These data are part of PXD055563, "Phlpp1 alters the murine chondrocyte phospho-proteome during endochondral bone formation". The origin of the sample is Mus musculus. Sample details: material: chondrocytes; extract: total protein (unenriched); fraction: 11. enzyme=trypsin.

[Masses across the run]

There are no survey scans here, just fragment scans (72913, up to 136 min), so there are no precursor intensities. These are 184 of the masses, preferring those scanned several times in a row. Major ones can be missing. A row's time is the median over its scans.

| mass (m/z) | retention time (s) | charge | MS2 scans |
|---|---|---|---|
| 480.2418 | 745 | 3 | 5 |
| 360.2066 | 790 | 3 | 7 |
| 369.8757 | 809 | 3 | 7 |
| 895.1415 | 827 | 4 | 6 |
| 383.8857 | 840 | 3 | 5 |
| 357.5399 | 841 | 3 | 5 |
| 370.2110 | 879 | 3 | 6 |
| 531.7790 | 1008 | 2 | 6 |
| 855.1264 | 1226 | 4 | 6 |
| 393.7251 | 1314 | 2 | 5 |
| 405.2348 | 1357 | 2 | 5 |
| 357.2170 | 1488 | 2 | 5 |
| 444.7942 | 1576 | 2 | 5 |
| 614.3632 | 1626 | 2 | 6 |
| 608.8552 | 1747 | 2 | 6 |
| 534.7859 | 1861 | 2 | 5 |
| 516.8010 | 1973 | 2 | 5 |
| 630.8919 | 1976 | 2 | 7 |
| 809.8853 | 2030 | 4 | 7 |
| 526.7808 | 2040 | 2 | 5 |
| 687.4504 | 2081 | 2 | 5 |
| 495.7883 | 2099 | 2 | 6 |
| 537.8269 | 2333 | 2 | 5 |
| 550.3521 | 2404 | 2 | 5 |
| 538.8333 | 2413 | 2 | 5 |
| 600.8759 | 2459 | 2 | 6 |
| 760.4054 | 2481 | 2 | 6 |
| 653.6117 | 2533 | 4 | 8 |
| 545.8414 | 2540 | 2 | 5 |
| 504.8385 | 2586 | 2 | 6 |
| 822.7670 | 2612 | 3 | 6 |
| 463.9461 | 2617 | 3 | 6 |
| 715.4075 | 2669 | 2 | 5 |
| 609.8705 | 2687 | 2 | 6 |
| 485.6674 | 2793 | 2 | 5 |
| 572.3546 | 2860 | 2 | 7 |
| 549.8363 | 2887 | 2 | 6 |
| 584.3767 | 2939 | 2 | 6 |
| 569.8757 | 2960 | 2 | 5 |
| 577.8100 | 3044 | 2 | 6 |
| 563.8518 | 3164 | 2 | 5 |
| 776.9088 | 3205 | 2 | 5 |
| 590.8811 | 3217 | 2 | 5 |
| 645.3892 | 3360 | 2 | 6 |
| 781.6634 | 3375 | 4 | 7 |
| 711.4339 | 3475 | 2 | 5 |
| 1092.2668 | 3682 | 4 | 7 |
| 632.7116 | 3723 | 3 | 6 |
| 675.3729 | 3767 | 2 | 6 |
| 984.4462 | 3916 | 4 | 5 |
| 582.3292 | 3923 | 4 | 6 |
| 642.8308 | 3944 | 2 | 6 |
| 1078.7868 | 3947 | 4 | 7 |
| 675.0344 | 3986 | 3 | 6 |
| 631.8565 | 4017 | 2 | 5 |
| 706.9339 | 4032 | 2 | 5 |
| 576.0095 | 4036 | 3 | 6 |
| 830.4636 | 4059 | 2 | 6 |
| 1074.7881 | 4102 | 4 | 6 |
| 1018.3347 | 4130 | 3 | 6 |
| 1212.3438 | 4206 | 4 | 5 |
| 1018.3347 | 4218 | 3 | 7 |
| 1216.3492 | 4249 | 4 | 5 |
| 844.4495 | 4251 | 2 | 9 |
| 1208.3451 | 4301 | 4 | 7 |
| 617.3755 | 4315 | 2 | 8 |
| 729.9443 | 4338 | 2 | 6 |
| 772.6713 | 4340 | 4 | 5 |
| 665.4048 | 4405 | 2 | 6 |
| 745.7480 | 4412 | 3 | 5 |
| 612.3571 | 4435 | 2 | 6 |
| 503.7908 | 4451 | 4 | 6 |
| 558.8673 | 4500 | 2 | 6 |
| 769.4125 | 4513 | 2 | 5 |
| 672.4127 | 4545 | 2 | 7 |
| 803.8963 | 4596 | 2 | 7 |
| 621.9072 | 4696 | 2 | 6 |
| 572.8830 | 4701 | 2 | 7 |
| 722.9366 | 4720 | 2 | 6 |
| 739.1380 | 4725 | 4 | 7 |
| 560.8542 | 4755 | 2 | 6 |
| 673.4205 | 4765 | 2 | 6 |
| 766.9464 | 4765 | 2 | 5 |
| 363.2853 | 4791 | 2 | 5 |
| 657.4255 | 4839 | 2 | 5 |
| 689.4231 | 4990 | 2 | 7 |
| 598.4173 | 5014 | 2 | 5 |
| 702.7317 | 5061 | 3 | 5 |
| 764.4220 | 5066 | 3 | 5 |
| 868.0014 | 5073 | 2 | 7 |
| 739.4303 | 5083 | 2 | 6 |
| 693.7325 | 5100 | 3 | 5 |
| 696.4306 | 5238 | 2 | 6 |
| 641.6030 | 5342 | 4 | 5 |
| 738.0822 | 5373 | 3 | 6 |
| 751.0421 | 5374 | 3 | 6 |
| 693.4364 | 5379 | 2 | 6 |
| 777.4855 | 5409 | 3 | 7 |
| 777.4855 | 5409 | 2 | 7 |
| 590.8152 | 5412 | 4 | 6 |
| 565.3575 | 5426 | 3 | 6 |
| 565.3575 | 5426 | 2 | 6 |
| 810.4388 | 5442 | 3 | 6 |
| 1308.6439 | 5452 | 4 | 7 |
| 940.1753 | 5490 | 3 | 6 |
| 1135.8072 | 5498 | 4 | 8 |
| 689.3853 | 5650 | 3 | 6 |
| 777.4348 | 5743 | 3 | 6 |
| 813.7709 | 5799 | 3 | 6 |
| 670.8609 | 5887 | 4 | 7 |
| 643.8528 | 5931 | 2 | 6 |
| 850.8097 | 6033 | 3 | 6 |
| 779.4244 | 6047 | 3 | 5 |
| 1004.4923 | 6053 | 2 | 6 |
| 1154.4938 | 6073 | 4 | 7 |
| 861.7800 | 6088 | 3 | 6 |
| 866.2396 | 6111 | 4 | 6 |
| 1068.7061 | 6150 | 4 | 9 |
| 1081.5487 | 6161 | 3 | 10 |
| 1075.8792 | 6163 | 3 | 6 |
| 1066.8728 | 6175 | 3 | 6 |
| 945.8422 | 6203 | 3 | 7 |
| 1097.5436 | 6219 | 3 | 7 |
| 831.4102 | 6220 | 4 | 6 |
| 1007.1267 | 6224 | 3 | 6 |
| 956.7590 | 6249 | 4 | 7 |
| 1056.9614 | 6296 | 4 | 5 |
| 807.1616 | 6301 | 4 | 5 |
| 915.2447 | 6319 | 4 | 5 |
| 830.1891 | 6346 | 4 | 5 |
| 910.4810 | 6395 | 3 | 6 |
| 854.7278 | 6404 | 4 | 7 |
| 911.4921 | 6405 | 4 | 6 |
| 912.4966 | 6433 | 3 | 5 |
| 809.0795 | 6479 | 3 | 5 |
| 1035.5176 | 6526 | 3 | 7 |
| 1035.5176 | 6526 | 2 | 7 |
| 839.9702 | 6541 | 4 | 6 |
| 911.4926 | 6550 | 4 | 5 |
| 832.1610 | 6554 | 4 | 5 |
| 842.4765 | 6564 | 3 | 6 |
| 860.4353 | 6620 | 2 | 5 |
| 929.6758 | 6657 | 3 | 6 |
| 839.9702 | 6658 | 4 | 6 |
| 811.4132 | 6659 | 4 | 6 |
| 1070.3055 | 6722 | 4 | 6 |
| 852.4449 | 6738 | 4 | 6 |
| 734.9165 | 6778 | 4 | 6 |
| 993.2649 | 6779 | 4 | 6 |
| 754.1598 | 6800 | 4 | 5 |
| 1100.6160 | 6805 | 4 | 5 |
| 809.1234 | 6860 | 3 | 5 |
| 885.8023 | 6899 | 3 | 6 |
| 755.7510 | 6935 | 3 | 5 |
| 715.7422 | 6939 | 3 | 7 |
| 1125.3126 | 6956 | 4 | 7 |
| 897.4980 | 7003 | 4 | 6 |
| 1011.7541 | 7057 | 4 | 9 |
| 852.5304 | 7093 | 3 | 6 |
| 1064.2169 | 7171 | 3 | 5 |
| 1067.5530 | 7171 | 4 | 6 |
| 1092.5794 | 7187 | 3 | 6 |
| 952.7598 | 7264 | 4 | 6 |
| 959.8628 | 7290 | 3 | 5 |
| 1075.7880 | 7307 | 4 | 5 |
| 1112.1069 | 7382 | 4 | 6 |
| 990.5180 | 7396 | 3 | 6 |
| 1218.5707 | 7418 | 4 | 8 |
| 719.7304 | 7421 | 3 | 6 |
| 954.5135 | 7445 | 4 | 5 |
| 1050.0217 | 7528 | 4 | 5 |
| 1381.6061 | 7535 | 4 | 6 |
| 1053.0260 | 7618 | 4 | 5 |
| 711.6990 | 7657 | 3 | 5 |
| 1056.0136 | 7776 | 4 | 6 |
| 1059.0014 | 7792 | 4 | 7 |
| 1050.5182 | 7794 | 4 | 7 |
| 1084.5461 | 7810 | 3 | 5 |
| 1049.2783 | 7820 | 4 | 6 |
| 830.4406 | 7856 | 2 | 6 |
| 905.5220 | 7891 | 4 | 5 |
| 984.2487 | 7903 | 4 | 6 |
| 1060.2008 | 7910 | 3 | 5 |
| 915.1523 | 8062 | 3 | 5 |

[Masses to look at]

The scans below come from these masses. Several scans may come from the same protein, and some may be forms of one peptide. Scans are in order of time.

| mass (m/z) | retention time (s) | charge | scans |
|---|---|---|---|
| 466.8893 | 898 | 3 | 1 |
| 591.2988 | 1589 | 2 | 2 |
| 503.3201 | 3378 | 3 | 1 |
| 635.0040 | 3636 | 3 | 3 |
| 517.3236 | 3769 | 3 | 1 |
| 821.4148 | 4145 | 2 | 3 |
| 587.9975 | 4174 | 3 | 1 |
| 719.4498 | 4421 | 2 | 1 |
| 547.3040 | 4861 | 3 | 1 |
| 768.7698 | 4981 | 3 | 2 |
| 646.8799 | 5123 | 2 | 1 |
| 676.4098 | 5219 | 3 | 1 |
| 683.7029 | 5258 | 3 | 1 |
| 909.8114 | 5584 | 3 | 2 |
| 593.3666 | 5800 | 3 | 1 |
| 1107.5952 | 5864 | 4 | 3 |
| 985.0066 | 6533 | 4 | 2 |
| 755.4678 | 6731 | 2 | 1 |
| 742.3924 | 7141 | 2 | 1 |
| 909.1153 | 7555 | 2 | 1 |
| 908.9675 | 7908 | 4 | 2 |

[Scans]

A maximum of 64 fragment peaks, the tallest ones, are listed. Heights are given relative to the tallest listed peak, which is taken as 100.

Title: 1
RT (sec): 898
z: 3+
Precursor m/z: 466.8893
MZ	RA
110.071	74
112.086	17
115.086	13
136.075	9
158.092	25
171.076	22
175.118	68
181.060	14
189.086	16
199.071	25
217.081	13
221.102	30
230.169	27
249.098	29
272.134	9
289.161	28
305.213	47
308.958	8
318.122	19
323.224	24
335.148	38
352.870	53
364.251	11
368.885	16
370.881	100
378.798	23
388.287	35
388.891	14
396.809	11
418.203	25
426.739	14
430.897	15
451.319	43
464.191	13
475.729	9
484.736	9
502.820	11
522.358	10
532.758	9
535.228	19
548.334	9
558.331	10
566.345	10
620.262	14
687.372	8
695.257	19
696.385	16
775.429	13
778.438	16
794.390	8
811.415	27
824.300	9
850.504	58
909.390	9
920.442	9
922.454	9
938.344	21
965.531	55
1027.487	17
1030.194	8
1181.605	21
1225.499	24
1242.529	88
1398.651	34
Proposed peptides:
  [TMTpro]-RNEC[Carbamidomethyl]AEC[Carbamidomethyl]R, secure
Protein: Zinc finger protein 334 (Zfp334, A2A4U6)
Marked peaks: {"112.09": "imm. R-NH3", "158.09": "y1-NH3", "175.12": "y1", "305.21": "tag ion", "318.12": "y2-NH3", "335.15": "y2", "464.19": "y3", "532.76": "b6^2", "535.23": "y4", "558.33": "b2-NH3", "687.37": "b3-NH3", "695.26": "y5", "824.30": "y6", "938.34": "y7", "1398.65": "p"}

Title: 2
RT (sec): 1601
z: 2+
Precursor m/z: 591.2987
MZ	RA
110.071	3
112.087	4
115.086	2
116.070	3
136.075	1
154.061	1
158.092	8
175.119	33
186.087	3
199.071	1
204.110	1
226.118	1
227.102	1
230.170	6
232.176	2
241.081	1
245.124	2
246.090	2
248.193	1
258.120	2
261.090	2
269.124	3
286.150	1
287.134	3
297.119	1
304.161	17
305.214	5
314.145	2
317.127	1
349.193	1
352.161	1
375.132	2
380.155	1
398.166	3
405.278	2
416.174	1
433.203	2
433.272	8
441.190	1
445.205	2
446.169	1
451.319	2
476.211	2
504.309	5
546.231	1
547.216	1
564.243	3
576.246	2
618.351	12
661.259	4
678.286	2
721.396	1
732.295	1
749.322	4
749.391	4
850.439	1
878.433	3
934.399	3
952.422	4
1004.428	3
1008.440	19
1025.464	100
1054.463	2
Proposed peptides:
  [TMTpro]-QANMEER, secure
Protein: Gelsolin (Gsn, P13020)
Marked peaks: {"112.09": "imm. R-NH3", "158.09": "y1-NH3", "175.12": "y1", "286.15": "y2-H2O", "287.13": "y2-NH3", "304.16": "y2", "305.21": "tag ion", "317.13": "ANM internal", "375.13": "NME internal", "405.28": "a1", "416.17": "y3-NH3", "433.20": "y3", "433.27": "b1", "446.17": "ANME internal", "504.31": "b2", "546.23": "y4-H2O", "547.22": "y4-NH3", "564.24": "y4", "618.35": "b3", "661.26": "y5-NH3", "678.29": "y5", "721.40": "a4", "732.30": "y6-NH3", "749.32": "y6", "749.39": "b4", "850.44": "a5", "878.43": "b5"}

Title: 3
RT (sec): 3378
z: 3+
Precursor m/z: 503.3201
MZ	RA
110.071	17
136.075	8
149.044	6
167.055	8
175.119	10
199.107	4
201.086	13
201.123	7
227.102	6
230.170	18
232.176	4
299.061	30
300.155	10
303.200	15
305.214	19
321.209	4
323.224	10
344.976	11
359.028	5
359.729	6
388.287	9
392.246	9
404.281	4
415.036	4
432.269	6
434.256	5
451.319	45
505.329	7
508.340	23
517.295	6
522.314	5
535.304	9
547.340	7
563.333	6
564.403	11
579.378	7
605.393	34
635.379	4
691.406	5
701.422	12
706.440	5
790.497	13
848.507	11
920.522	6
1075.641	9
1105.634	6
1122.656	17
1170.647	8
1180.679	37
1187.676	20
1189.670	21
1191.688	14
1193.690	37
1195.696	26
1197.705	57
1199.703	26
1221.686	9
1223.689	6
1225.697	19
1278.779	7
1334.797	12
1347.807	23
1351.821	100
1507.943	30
Proposed peptides:
  [TMTpro]-SIGRPELK[TMTpro], probable
Protein: Pirin (Pir, Q9D711)
Marked peaks: {"305.21": "tag ion", "359.73": "b4^2", "392.25": "b1", "451.32": "y1", "505.33": "b2", "564.40": "y2", "701.42": "b4-NH3", "790.50": "y4", "1507.94": "p"}

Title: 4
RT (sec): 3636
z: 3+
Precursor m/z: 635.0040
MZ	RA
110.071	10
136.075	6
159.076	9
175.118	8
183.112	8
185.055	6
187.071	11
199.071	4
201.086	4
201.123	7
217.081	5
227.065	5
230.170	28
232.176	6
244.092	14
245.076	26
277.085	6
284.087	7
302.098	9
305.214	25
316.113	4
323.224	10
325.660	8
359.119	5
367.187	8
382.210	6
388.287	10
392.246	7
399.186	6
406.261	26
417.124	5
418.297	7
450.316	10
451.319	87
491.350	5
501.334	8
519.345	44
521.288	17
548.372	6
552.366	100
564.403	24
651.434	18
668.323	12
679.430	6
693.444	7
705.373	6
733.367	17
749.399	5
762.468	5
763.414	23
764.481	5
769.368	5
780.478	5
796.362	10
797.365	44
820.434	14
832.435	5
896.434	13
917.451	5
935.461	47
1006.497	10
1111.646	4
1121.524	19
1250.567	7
Proposed peptides:
  [TMTpro]-SEM[Oxidation]EVQDAELK[TMTpro], secure
Protein: Proliferation-associated protein 2G4 (Pa2g4, P50580)
Marked peaks: {"305.21": "tag ion", "316.11": "DAE internal", "392.25": "b1", "451.32": "y1", "521.29": "b2", "564.40": "y2", "668.32": "b3", "693.44": "y3", "733.37": "b4-CH4SO", "764.48": "y4", "769.37": "a4", "797.37": "b4", "832.44": "b5-CH4SO", "896.43": "b5"}

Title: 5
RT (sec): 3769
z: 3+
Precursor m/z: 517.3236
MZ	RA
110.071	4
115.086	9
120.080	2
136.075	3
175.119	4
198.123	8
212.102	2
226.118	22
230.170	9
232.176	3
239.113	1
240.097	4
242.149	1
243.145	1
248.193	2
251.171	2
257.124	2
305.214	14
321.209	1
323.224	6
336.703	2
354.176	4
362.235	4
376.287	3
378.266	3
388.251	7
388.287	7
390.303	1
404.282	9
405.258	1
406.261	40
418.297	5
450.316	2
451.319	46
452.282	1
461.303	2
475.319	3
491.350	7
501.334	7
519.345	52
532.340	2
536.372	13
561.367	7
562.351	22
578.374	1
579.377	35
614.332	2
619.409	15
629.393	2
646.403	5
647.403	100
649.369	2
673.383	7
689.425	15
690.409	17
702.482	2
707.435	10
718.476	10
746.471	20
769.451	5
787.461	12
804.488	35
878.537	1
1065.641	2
Proposed peptides:
  [TMTpro]-TIQVPQQK[TMTpro], secure
Protein: Polymerase delta-interacting protein 3 (Poldip3, Q8BG81)
Marked peaks: {"198.12": "PQ-CO internal", "226.12": "PQ internal", "242.15": "IQ internal", "257.12": "QQ internal", "305.21": "tag ion", "354.18": "PQQ internal", "378.27": "a1", "406.26": "b1", "451.32": "y1", "452.28": "y5^2", "491.35": "a2", "501.33": "b2-H2O", "519.35": "b2", "561.37": "y2-H2O", "562.35": "y2-NH3", "579.38": "y2", "619.41": "a3", "629.39": "b3-H2O", "647.40": "b3", "689.43": "y3-H2O", "690.41": "y3-NH3", "707.44": "y3", "718.48": "a4", "746.47": "b4", "787.46": "y4-NH3", "804.49": "y4"}

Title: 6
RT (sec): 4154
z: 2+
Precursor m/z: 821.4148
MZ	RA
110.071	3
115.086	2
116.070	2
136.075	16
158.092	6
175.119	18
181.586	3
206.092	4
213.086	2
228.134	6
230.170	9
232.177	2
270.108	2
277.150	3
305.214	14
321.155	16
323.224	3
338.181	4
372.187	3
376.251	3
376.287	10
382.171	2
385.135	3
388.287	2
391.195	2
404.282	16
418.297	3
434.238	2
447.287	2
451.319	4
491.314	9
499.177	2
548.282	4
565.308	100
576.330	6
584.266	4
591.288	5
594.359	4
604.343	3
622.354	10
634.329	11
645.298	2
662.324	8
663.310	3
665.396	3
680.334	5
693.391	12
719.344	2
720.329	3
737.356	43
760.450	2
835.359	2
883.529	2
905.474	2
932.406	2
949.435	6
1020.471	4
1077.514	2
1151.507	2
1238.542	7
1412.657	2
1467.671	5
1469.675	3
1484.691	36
Proposed peptides:
  [TMTpro]-VSMAPDGN[Deamidated]GGLYR, secure
Protein: UDP-N-acetylhexosamine pyrophosphorylase (Uap1, Q91YN5)
Marked peaks: {"136.08": "imm. Y", "158.09": "y1-NH3", "175.12": "y1", "213.09": "PD internal", "228.13": "GGL internal", "270.11": "PDG internal", "305.21": "tag ion", "321.16": "y2-NH3", "338.18": "y2", "376.29": "a1", "385.14": "PDGN[Deamidated] internal", "391.20": "GGLY internal", "404.28": "b1", "434.24": "y3-NH3", "491.31": "b2", "499.18": "PDGN[Deamidated]GG internal", "548.28": "y5-NH3", "565.31": "y5", "594.36": "a3", "604.34": "b3-H2O", "622.35": "b3", "663.31": "y6-NH3", "665.40": "a4", "680.33": "y6", "693.39": "b4", "720.33": "y7-NH3", "737.36": "y7", "835.36": "y8-NH3", "905.47": "b6", "932.41": "y9-NH3", "949.44": "y9", "1020.47": "y10", "1077.51": "b8", "1151.51": "y11", "1238.54": "y12"}

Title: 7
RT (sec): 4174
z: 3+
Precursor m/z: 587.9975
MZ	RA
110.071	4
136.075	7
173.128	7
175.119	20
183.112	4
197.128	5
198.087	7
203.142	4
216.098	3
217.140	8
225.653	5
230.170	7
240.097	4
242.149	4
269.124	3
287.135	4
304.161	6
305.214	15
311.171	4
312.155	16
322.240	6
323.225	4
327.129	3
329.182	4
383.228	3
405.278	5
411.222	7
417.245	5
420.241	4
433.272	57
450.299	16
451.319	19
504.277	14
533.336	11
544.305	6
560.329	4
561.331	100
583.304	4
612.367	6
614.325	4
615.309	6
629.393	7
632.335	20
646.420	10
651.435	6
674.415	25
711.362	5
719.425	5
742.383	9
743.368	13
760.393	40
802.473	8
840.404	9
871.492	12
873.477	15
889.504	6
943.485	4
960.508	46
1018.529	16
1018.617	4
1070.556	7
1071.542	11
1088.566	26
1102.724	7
Proposed peptides:
  [TMTpro]-QQIQSIQQSIER, secure
Protein: NHP2-like protein 1 (Snu13, Q9D0T1)
Marked peaks: {"175.12": "y1", "198.09": "QS-H2O internal", "216.10": "QS internal", "242.15": "QI internal", "287.14": "y2-NH3", "304.16": "y2", "305.21": "tag ion", "311.17": "IQS-H2O internal", "329.18": "IQS internal", "405.28": "a1", "417.25": "y3", "433.27": "b1", "504.28": "y4", "533.34": "a2", "544.31": "b2-NH3", "561.33": "b2", "614.33": "y5-H2O", "615.31": "y5-NH3", "632.34": "y5", "646.42": "a3", "674.42": "b3", "742.38": "y6-H2O", "743.37": "y6-NH3", "760.39": "y6", "802.47": "b4", "871.49": "b5-H2O", "873.48": "y7", "889.50": "b5", "943.49": "y8-NH3", "960.51": "y8", "1070.56": "y9-H2O", "1071.54": "y9-NH3", "1088.57": "y9"}

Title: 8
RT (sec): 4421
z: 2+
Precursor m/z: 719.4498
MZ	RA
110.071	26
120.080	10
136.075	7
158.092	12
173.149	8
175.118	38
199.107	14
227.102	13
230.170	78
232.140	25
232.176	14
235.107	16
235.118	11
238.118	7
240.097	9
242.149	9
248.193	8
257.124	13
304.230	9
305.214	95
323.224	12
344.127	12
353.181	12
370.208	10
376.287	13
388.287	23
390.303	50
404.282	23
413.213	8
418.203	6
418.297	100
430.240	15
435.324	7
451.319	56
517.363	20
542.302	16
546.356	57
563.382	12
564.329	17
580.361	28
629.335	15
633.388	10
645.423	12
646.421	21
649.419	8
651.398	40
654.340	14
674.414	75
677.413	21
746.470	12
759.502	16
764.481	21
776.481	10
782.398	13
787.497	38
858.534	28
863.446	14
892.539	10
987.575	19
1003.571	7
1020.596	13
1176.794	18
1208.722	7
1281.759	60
Proposed peptides:
  [TMTpro]-LQQLAEK[TMTpro], secure
Protein: UDP-N-acetylhexosamine pyrophosphorylase (Uap1, Q91YN5) (or a close relative)
Marked peaks: {"242.15": "QL internal", "257.12": "QQ internal", "305.21": "tag ion", "370.21": "QQL internal", "390.30": "a1", "418.30": "b1", "451.32": "y1", "546.36": "b2", "580.36": "y2", "633.39": "y3-H2O", "646.42": "a3", "651.40": "y3", "674.41": "b3", "746.47": "y4-H2O", "759.50": "a4", "764.48": "y4", "787.50": "b4", "858.53": "b5", "892.54": "y5", "987.58": "b6", "1003.57": "y6-NH3", "1020.60": "y6"}

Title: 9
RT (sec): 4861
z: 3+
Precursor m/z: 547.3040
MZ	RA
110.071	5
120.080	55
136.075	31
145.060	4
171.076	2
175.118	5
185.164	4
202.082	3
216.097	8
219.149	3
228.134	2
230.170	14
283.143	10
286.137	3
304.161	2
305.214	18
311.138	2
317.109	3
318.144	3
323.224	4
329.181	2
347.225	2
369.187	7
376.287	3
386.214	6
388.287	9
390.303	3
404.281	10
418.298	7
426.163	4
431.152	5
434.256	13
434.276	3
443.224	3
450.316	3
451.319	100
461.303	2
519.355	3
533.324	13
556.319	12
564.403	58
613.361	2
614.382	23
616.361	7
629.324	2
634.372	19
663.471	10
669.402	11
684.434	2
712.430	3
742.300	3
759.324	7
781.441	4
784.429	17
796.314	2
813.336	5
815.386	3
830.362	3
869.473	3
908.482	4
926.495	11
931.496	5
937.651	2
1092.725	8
Proposed peptides:
  SGALNSNDAFVLK[TMTpro], secure
Protein: Gelsolin (Gsn, P13020)
Marked peaks: {"120.08": "imm. F", "145.06": "b2", "202.08": "NS internal", "216.10": "b3", "228.13": "LN internal", "305.21": "tag ion", "317.11": "SND internal", "329.18": "b4", "431.15": "NSND internal", "443.22": "b5", "451.32": "y1", "564.40": "y2", "663.47": "y3", "742.30": "b8-NH3", "759.32": "b8", "813.34": "b9-NH3", "830.36": "b9"}

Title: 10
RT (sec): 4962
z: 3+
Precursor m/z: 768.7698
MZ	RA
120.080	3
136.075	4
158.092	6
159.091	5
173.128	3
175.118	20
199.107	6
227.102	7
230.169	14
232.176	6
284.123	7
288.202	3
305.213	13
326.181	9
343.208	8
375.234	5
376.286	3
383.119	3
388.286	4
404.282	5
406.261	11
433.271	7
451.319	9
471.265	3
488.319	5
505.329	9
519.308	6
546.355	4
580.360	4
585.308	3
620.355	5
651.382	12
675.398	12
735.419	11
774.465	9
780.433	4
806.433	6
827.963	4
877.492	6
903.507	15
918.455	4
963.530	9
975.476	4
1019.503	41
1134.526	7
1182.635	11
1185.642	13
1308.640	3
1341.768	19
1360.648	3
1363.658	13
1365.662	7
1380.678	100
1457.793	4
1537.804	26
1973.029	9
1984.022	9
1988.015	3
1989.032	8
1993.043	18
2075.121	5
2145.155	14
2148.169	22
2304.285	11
Proposed peptides:
  [TMTpro]-TVTEIDEK[TMTpro]EYISLR, secure
Protein: Proteasome activator complex subunit 3 (Psme3, P61290)
Marked peaks: {"136.08": "imm. Y", "158.09": "y1-NH3", "175.12": "y1", "288.20": "y2", "305.21": "tag ion", "375.23": "y3", "406.26": "b1", "488.32": "y4", "505.33": "b2", "651.38": "y5", "735.42": "b4", "963.53": "b6", "1341.77": "y8", "2304.29": "p"}

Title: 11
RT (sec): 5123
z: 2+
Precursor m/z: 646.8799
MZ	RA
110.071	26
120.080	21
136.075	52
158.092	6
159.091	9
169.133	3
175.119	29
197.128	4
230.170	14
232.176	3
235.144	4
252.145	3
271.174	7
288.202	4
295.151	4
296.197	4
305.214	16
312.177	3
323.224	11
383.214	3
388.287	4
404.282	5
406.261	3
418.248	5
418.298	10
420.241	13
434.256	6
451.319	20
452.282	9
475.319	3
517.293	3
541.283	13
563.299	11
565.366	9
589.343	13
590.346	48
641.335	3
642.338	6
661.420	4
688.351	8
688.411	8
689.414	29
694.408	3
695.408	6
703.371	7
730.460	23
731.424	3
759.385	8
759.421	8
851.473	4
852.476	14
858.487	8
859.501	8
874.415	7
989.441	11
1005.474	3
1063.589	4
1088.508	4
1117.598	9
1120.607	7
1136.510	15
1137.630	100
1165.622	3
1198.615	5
Proposed peptides:
  [TMTpro]-EEPVVFLR, secure
Protein: Paladin (Pald1, A0A0R4J007)
Marked peaks: {"120.08": "imm. F", "158.09": "y1-NH3", "175.12": "y1", "271.17": "y2-NH3", "288.20": "y2", "305.21": "tag ion", "406.26": "a1", "418.25": "y3-NH3", "434.26": "b1", "563.30": "b2", "642.34": "b3-H2O", "730.46": "y6", "731.42": "a4", "759.42": "b4", "858.49": "b5", "859.50": "y7"}

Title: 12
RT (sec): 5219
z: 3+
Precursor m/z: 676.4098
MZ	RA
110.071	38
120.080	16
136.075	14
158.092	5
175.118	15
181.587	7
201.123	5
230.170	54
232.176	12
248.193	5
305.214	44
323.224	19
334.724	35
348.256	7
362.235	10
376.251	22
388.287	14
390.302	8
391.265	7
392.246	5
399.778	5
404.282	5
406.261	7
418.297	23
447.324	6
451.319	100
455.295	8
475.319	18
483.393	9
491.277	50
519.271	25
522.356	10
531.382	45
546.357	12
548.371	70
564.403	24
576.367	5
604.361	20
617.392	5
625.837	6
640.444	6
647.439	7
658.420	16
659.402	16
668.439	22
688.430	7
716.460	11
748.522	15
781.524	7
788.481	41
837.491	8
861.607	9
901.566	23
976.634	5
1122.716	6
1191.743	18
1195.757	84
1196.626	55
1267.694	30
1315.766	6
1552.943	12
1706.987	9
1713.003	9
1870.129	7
Proposed peptides:
  [TMTpro]-ILHLQGEGDIVPK[TMTpro], secure
Protein: Kinesin-like protein KIF20A (Kif20a, P97329)
Marked peaks: {"110.07": "imm. H", "305.21": "tag ion", "334.72": "b3^2", "390.30": "a1", "391.27": "b4^2", "418.30": "b1", "451.32": "y1", "455.30": "b5^2", "531.38": "b2", "548.37": "y2", "625.84": "b9-NH3^2", "640.44": "a3", "647.44": "y3", "668.44": "b3", "781.52": "b4", "1267.69": "b9"}

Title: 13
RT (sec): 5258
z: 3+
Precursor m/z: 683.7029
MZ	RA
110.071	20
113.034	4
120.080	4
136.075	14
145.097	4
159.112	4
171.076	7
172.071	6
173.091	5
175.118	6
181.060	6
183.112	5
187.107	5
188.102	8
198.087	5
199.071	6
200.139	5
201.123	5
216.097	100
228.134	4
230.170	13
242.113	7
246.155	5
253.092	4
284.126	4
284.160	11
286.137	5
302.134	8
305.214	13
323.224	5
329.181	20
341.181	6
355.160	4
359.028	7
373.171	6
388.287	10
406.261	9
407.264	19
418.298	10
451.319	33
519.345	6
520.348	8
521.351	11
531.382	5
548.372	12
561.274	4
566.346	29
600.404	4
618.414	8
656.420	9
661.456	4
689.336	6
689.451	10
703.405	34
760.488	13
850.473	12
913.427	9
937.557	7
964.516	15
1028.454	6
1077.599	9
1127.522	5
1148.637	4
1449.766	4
Proposed peptides: unknown

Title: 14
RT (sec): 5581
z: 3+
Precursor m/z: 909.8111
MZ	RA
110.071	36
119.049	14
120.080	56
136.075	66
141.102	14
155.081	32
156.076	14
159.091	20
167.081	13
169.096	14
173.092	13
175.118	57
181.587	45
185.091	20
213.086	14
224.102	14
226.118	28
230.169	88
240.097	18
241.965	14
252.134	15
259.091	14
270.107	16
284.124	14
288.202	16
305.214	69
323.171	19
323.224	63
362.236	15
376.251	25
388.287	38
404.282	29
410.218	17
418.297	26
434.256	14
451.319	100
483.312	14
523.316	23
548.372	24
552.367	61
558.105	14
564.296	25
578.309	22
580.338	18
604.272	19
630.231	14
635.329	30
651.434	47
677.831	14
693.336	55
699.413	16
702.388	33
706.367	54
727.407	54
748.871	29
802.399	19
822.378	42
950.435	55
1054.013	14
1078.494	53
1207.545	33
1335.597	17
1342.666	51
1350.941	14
Proposed peptides:
  [TMTpro]-SGEDEQQEQTIAEDLVVTK[TMTpro], secure
Protein: Proliferation-associated protein 2G4 (Pa2g4, P50580)
Marked peaks: {"305.21": "tag ion", "451.32": "y1", "552.37": "y2", "578.31": "b3", "651.43": "y3", "693.34": "b4", "822.38": "b5", "950.44": "b6", "1078.49": "b7", "1207.55": "b8", "1335.60": "b9"}

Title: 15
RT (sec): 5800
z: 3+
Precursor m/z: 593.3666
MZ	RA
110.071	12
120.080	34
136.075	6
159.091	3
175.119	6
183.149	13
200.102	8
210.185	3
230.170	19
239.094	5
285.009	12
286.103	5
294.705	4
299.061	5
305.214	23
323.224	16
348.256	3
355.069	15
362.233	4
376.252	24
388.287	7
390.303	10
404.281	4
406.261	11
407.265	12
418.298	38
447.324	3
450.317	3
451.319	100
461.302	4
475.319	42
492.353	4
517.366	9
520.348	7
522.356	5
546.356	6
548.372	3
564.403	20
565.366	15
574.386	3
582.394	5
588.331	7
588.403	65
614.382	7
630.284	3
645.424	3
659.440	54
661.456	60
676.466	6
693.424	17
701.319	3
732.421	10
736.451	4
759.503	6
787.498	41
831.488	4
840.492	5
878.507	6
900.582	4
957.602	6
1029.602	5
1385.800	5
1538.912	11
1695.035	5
Proposed peptides:
  [TMTpro]-AVLAQLGC[Carbamidomethyl]PIK[TMTpro], secure
Protein: NLR family member X1 (Nlrx1, Q3TL44)
Marked peaks: {"200.10": "AQ internal", "305.21": "tag ion", "348.26": "a1", "376.25": "b1", "447.32": "a2", "451.32": "y1", "475.32": "b2", "564.40": "y2", "588.40": "b3", "659.44": "b4", "661.46": "y3", "759.50": "a5", "787.50": "b5", "878.51": "y5", "900.58": "b6", "957.60": "b7", "1385.80": "y10-NH3"}

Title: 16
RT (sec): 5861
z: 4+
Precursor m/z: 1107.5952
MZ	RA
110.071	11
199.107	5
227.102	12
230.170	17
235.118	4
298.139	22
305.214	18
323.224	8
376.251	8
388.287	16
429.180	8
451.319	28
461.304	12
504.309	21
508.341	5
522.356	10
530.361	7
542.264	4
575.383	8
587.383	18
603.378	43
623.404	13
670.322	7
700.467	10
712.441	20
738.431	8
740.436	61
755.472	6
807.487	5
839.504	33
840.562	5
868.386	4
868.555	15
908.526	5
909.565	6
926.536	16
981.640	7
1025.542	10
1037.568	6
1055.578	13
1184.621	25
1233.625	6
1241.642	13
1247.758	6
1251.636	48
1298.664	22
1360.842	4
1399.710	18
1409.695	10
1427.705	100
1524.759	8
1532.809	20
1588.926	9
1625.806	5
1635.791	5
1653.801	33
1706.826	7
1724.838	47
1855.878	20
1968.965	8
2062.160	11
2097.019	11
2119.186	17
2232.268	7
Proposed peptides:
  [TMTpro]-AQVHVSEEGGEPEAMLQVLGPK[TMTpro]PALPEGTEDTAK[TMTpro], secure
Protein: Gelsolin (Gsn, P13020)
Marked peaks: {"110.07": "imm. H", "199.11": "EP-CO internal", "227.10": "EP internal", "298.14": "PEA internal", "305.21": "tag ion", "376.25": "b1", "429.18": "PEAM internal", "451.32": "y1", "504.31": "b2", "522.36": "y2", "530.36": "PK[TMTpro] internal", "542.26": "PEAML internal", "575.38": "a3", "587.38": "GPK[TMTpro] internal", "603.38": "b3", "623.40": "y3", "670.32": "PEAMLQ internal", "700.47": "LGPK[TMTpro] internal", "712.44": "a4", "738.43": "y4", "740.44": "b4", "839.50": "b5", "908.53": "b6-H2O", "926.54": "b6", "1025.54": "y7", "1037.57": "b7-H2O", "1055.58": "b7", "1184.62": "b8", "1233.63": "y9-H2O", "1241.64": "b9", "1251.64": "y9", "1298.66": "b10", "1399.71": "a11", "1409.70": "b11-H2O", "1427.71": "b11", "1524.76": "b12", "1532.81": "y12", "1625.81": "a13", "1635.79": "b13-H2O", "1653.80": "b13", "1706.83": "b14-H2O", "1724.84": "b14", "1855.88": "b15", "1968.97": "b16", "2062.16": "y14", "2097.02": "b17", "2119.19": "y15", "2232.27": "y16"}

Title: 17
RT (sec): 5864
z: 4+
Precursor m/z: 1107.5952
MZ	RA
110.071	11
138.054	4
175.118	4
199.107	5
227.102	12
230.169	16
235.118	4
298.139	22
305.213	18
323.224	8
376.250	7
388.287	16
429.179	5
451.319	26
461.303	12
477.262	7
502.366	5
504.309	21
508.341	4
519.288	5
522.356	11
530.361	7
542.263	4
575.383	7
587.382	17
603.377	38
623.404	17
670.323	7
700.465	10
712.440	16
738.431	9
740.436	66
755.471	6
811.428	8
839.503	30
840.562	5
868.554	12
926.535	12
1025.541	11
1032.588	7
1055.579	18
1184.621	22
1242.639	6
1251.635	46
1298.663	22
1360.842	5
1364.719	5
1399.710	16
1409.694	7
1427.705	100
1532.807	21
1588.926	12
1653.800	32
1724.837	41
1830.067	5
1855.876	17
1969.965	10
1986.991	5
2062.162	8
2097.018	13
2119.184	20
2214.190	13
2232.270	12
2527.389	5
The same precursor as scan 16 and at about the same time. The peaks in common include scan 16's y3, y4, y7, y9, y12, y14, y15 and y16.
Proposed peptides:
  [TMTpro]-AQVHVSEEGGEPEAMLQVLGPK[TMTpro]PALPEGTEDTAK[TMTpro], secure
Protein: Gelsolin (Gsn, P13020)
Marked peaks: {"110.07": "imm. H", "199.11": "EP-CO internal", "227.10": "EP internal", "298.14": "PEA internal", "305.21": "tag ion", "376.25": "b1", "429.18": "PEAM internal", "451.32": "y1", "502.37": "PK[TMTpro]-CO internal", "504.31": "b2", "519.29": "b7-H2O^2", "522.36": "y2", "530.36": "PK[TMTpro] internal", "542.26": "PEAML internal", "575.38": "a3", "587.38": "GPK[TMTpro] internal", "603.38": "b3", "623.40": "y3", "670.32": "PEAMLQ internal", "700.47": "LGPK[TMTpro] internal", "712.44": "a4", "738.43": "y4", "740.44": "b4", "839.50": "b5", "926.54": "b6", "1025.54": "y7", "1055.58": "b7", "1184.62": "b8", "1251.64": "y9", "1298.66": "b10", "1364.72": "y10", "1399.71": "a11", "1409.69": "b11-H2O", "1427.71": "b11", "1532.81": "y12", "1653.80": "b13", "1724.84": "b14", "1855.88": "b15", "2062.16": "y14", "2097.02": "b17", "2119.18": "y15", "2214.19": "p^2", "2232.27": "y16"}

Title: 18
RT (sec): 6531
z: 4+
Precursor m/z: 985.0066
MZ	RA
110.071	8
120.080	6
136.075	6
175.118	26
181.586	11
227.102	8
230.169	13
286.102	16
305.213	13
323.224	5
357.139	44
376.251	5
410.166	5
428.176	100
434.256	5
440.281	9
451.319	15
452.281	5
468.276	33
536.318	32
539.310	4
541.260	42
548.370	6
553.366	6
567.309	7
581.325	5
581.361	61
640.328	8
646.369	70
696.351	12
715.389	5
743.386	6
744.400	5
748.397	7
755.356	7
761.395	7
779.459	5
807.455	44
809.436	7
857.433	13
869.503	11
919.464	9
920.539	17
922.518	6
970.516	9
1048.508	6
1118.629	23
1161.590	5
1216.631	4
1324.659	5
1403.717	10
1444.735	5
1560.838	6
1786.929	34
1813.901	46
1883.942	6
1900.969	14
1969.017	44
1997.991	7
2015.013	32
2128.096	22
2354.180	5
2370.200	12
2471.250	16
Proposed peptides:
  [TMTpro]-YLPEIM[Oxidation]NDGLTNQINNPEVEVDITRPDTFIR, secure
Protein: Glypican-6 (Gpc6, Q9R087)
Marked peaks: {"120.08": "imm. F", "136.08": "imm. Y", "175.12": "y1", "227.10": "PE internal", "305.21": "tag ion", "440.28": "a1", "468.28": "b1", "536.32": "y4", "553.37": "a2", "581.36": "b2", "748.40": "y6", "779.46": "a4", "807.46": "b4", "919.46": "y24^3", "920.54": "b5", "1118.63": "y9", "1216.63": "y10-NH3", "1444.74": "y12-NH3", "1560.84": "y13", "1786.93": "y15", "1883.94": "y16-NH3", "1900.97": "y16", "1997.99": "y17-NH3", "2015.01": "y17", "2128.10": "y18", "2370.20": "y20", "2471.25": "y21"}

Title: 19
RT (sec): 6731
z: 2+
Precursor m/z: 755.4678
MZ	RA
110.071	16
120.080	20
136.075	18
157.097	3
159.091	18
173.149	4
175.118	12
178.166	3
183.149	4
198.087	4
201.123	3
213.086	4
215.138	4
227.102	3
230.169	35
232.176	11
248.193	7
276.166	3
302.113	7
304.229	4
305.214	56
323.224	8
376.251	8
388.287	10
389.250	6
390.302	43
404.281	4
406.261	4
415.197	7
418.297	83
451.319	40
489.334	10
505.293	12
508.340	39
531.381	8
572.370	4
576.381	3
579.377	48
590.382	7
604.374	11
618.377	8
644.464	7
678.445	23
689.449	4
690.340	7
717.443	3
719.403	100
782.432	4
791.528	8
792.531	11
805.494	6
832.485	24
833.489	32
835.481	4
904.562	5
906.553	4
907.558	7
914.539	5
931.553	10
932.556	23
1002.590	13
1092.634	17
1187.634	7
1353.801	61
Proposed peptides:
  [TMTpro]-LWDLVAGK[TMTpro], secure
Protein: Pleiotropic regulator 1 (Plrg1, Q922V4)
Marked peaks: {"159.09": "imm. W", "302.11": "WD internal", "305.21": "tag ion", "390.30": "a1", "415.20": "WDL internal", "418.30": "b1", "451.32": "y1", "508.34": "y2", "576.38": "a2", "579.38": "y3", "604.37": "b2", "678.45": "y4", "719.40": "b3", "791.53": "y5", "832.49": "b4", "906.55": "y6", "931.55": "b5", "1002.59": "b6", "1092.63": "y7"}

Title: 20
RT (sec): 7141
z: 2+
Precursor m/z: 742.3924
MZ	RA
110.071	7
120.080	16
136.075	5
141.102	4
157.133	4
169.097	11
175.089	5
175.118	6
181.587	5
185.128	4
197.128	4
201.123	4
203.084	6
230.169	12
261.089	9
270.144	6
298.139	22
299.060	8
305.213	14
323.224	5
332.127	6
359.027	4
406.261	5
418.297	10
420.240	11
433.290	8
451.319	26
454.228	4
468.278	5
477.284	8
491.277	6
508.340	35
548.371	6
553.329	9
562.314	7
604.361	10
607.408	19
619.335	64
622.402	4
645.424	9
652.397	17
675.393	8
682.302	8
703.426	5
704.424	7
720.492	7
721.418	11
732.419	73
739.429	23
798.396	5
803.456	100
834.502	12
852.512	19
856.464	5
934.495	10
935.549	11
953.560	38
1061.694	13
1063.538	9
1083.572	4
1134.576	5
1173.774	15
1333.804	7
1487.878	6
Proposed peptides:
  [TMTpro]-DAAGIAMEAIAF, secure
Protein: Signal recognition particle receptor subunit alpha (Srpra, Q9DBG7)
Marked peaks: {"120.08": "imm. F", "305.21": "tag ion", "332.13": "AME internal", "420.24": "b1", "491.28": "b2", "562.31": "b3", "619.34": "b4", "704.42": "a5", "732.42": "b5", "803.46": "b6", "934.50": "b7", "1063.54": "b8", "1134.58": "b9"}

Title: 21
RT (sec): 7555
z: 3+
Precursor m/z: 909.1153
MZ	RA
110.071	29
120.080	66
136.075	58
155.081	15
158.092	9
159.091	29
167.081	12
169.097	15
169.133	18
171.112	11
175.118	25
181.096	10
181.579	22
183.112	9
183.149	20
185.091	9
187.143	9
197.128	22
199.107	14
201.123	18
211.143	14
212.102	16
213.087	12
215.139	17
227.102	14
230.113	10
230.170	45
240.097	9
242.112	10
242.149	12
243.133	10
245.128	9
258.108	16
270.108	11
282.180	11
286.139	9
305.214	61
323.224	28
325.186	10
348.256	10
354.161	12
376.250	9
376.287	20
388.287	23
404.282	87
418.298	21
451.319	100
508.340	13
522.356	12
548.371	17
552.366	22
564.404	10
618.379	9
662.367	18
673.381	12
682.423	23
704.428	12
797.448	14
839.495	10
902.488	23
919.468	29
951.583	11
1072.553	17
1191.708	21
Proposed peptides: no reliable match

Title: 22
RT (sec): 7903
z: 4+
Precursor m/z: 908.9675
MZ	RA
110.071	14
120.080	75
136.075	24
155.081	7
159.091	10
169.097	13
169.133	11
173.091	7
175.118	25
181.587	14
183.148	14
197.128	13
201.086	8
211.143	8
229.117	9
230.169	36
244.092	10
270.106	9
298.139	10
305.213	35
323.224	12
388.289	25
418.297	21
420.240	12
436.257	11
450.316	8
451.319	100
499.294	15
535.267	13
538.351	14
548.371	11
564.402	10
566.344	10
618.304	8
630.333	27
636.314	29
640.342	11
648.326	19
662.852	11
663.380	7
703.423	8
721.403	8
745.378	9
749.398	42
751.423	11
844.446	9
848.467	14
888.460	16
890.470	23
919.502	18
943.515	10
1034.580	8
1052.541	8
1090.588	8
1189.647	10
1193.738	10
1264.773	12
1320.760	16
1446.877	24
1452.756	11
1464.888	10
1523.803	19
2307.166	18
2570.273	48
Proposed peptides:
  [TMTpro]-DNNPVVM[Oxidation]LENELMYGVAFELPAEAQSK[TMTpro], favoured
  [TMTpro]-DNNPVVMLENELM[Oxidation]YGVAFELPAEAQSK[TMTpro], outside chance
The site of the modification is ambiguous.
Protein: Pyruvate dehydrogenase E1 component subunit beta, mitochondrial (Pdhb, Q9D051)
Marked peaks for the leading candidate: {"120.08": "imm. F", "136.08": "imm. Y", "298.14": "PAE internal", "305.21": "tag ion", "420.24": "b1", "451.32": "y1", "538.35": "y2", "648.33": "b3", "745.38": "b4", "844.45": "b5", "943.52": "b6", "1034.58": "y7"}

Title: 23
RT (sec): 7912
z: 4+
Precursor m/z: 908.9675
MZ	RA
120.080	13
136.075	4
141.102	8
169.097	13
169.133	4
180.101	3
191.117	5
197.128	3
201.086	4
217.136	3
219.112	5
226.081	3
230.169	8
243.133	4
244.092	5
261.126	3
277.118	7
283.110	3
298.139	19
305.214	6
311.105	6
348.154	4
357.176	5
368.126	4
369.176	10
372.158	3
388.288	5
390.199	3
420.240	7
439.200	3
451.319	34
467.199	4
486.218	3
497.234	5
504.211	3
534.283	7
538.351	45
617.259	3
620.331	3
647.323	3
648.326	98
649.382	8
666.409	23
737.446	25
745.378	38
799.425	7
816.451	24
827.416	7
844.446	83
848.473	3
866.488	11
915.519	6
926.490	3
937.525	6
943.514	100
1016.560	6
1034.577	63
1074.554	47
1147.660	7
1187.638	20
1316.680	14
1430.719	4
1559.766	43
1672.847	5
Proposed peptides:
  [TMTpro]-DNNPVVMLENELM[Oxidation]YGVAFELPAEAQSK[TMTpro], secure
Protein: Pyruvate dehydrogenase E1 component subunit beta, mitochondrial (Pdhb, Q9D051)
Marked peaks: {"120.08": "imm. F", "136.08": "imm. Y", "141.10": "PA-CO internal", "169.10": "PA internal", "169.13": "PV-CO internal", "191.12": "AF-CO internal", "197.13": "PV internal", "201.09": "AE internal", "219.11": "AF internal", "226.08": "EN-H2O internal", "243.13": "LE internal", "244.09": "EN internal", "261.13": "LM[Oxidation] internal", "277.12": "FE internal", "283.11": "M[Oxidation]Y-CO internal", "298.14": "PAE internal", "305.21": "tag ion", "311.11": "M[Oxidation]Y internal", "348.15": "AFE internal", "357.18": "LEN internal", "368.13": "M[Oxidation]YG internal", "369.18": "PAEA internal", "390.20": "FEL internal", "420.24": "b1", "451.32": "y1", "486.22": "LENE internal", "497.23": "PAEAQ internal", "504.21": "NELM[Oxidation] internal", "534.28": "b2", "538.35": "y2", "620.33": "a3", "648.33": "b3", "649.38": "y3-NH3", "666.41": "y3", "737.45": "y4", "745.38": "b4", "816.45": "a5", "827.42": "b5-NH3", "844.45": "b5", "848.47": "y5-H2O", "866.49": "y5", "915.52": "a6", "926.49": "b6-NH3", "937.53": "y6", "943.51": "b6", "1016.56": "y7-H2O", "1034.58": "y7", "1074.55": "b7", "1147.66": "y8", "1187.64": "b8", "1316.68": "b9", "1430.72": "b10", "1559.77": "b11", "1672.85": "b12"}

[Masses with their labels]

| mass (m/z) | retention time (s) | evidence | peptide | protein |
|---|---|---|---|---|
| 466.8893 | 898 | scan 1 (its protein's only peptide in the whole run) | [TMTpro]-RNEC[Carbamidomethyl]AEC[Carbamidomethyl]R | Zfp334 (rests on one peptide) |
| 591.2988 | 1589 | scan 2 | [TMTpro]-QANMEER | Gsn |
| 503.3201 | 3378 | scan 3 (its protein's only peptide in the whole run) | [TMTpro]-SIGRPELK[TMTpro] | Pir (rests on one peptide) |
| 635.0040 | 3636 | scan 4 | [TMTpro]-SEM[Oxidation]EVQDAELK[TMTpro] | Pa2g4 |
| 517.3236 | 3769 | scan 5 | [TMTpro]-TIQVPQQK[TMTpro] | Poldip3 |
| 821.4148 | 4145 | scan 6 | [TMTpro]-VSMAPDGN[Deamidated]GGLYR | Uap1 |
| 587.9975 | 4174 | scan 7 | [TMTpro]-QQIQSIQQSIER | Snu13 |
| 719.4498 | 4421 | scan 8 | [TMTpro]-LQQLAEK[TMTpro] | Uap1 (or a close relative) |
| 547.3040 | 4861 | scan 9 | SGALNSNDAFVLK[TMTpro] | Gsn |
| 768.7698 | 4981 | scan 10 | [TMTpro]-TVTEIDEK[TMTpro]EYISLR | Psme3 |
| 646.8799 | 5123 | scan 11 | [TMTpro]-EEPVVFLR | Pald1 |
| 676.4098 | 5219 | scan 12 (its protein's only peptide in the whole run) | [TMTpro]-ILHLQGEGDIVPK[TMTpro] | Kif20a (rests on one peptide) |
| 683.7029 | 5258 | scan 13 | unknown | - |
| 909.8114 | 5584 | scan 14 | [TMTpro]-SGEDEQQEQTIAEDLVVTK[TMTpro] | Pa2g4 |
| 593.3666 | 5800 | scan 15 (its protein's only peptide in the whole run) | [TMTpro]-AVLAQLGC[Carbamidomethyl]PIK[TMTpro] | Nlrx1 (rests on one peptide) |
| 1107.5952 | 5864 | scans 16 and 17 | [TMTpro]-AQVHVSEEGGEPEAMLQVLGPK[TMTpro]PALPEGTEDTAK[TMTpro] | Gsn |
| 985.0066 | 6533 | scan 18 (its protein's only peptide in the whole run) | [TMTpro]-YLPEIM[Oxidation]NDGLTNQINNPEVEVDITRPDTFIR | Gpc6 (rests on one peptide) |
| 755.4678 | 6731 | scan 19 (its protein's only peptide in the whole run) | [TMTpro]-LWDLVAGK[TMTpro] | Plrg1 (rests on one peptide) |
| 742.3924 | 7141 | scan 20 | [TMTpro]-DAAGIAMEAIAF | Srpra |
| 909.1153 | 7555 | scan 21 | unknown | - |
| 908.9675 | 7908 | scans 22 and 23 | [TMTpro]-DNNPVVMLENELM[Oxidation]YGVAFELPAEAQSK[TMTpro] | Pdhb |

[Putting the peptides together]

- Scans 2, 9, 16 and 17: 3 peptides of Gelsolin (Gsn, P13020). These scans cover residues 254-287, 347-353 and 583-595 of its 780 residues.
- Scans 4 and 14: 2 peptides of Proliferation-associated protein 2G4 (Pa2g4, P50580). These scans cover residues 2-20 and 345-355 of its 394 residues.
- Scans 6 and 8: 2 peptides of UDP-N-acetylhexosamine pyrophosphorylase (Uap1, Q91YN5). These scans cover residues 146-152 and 216-228 of its 522 residues. 1 of the peptides could also come from a close relative.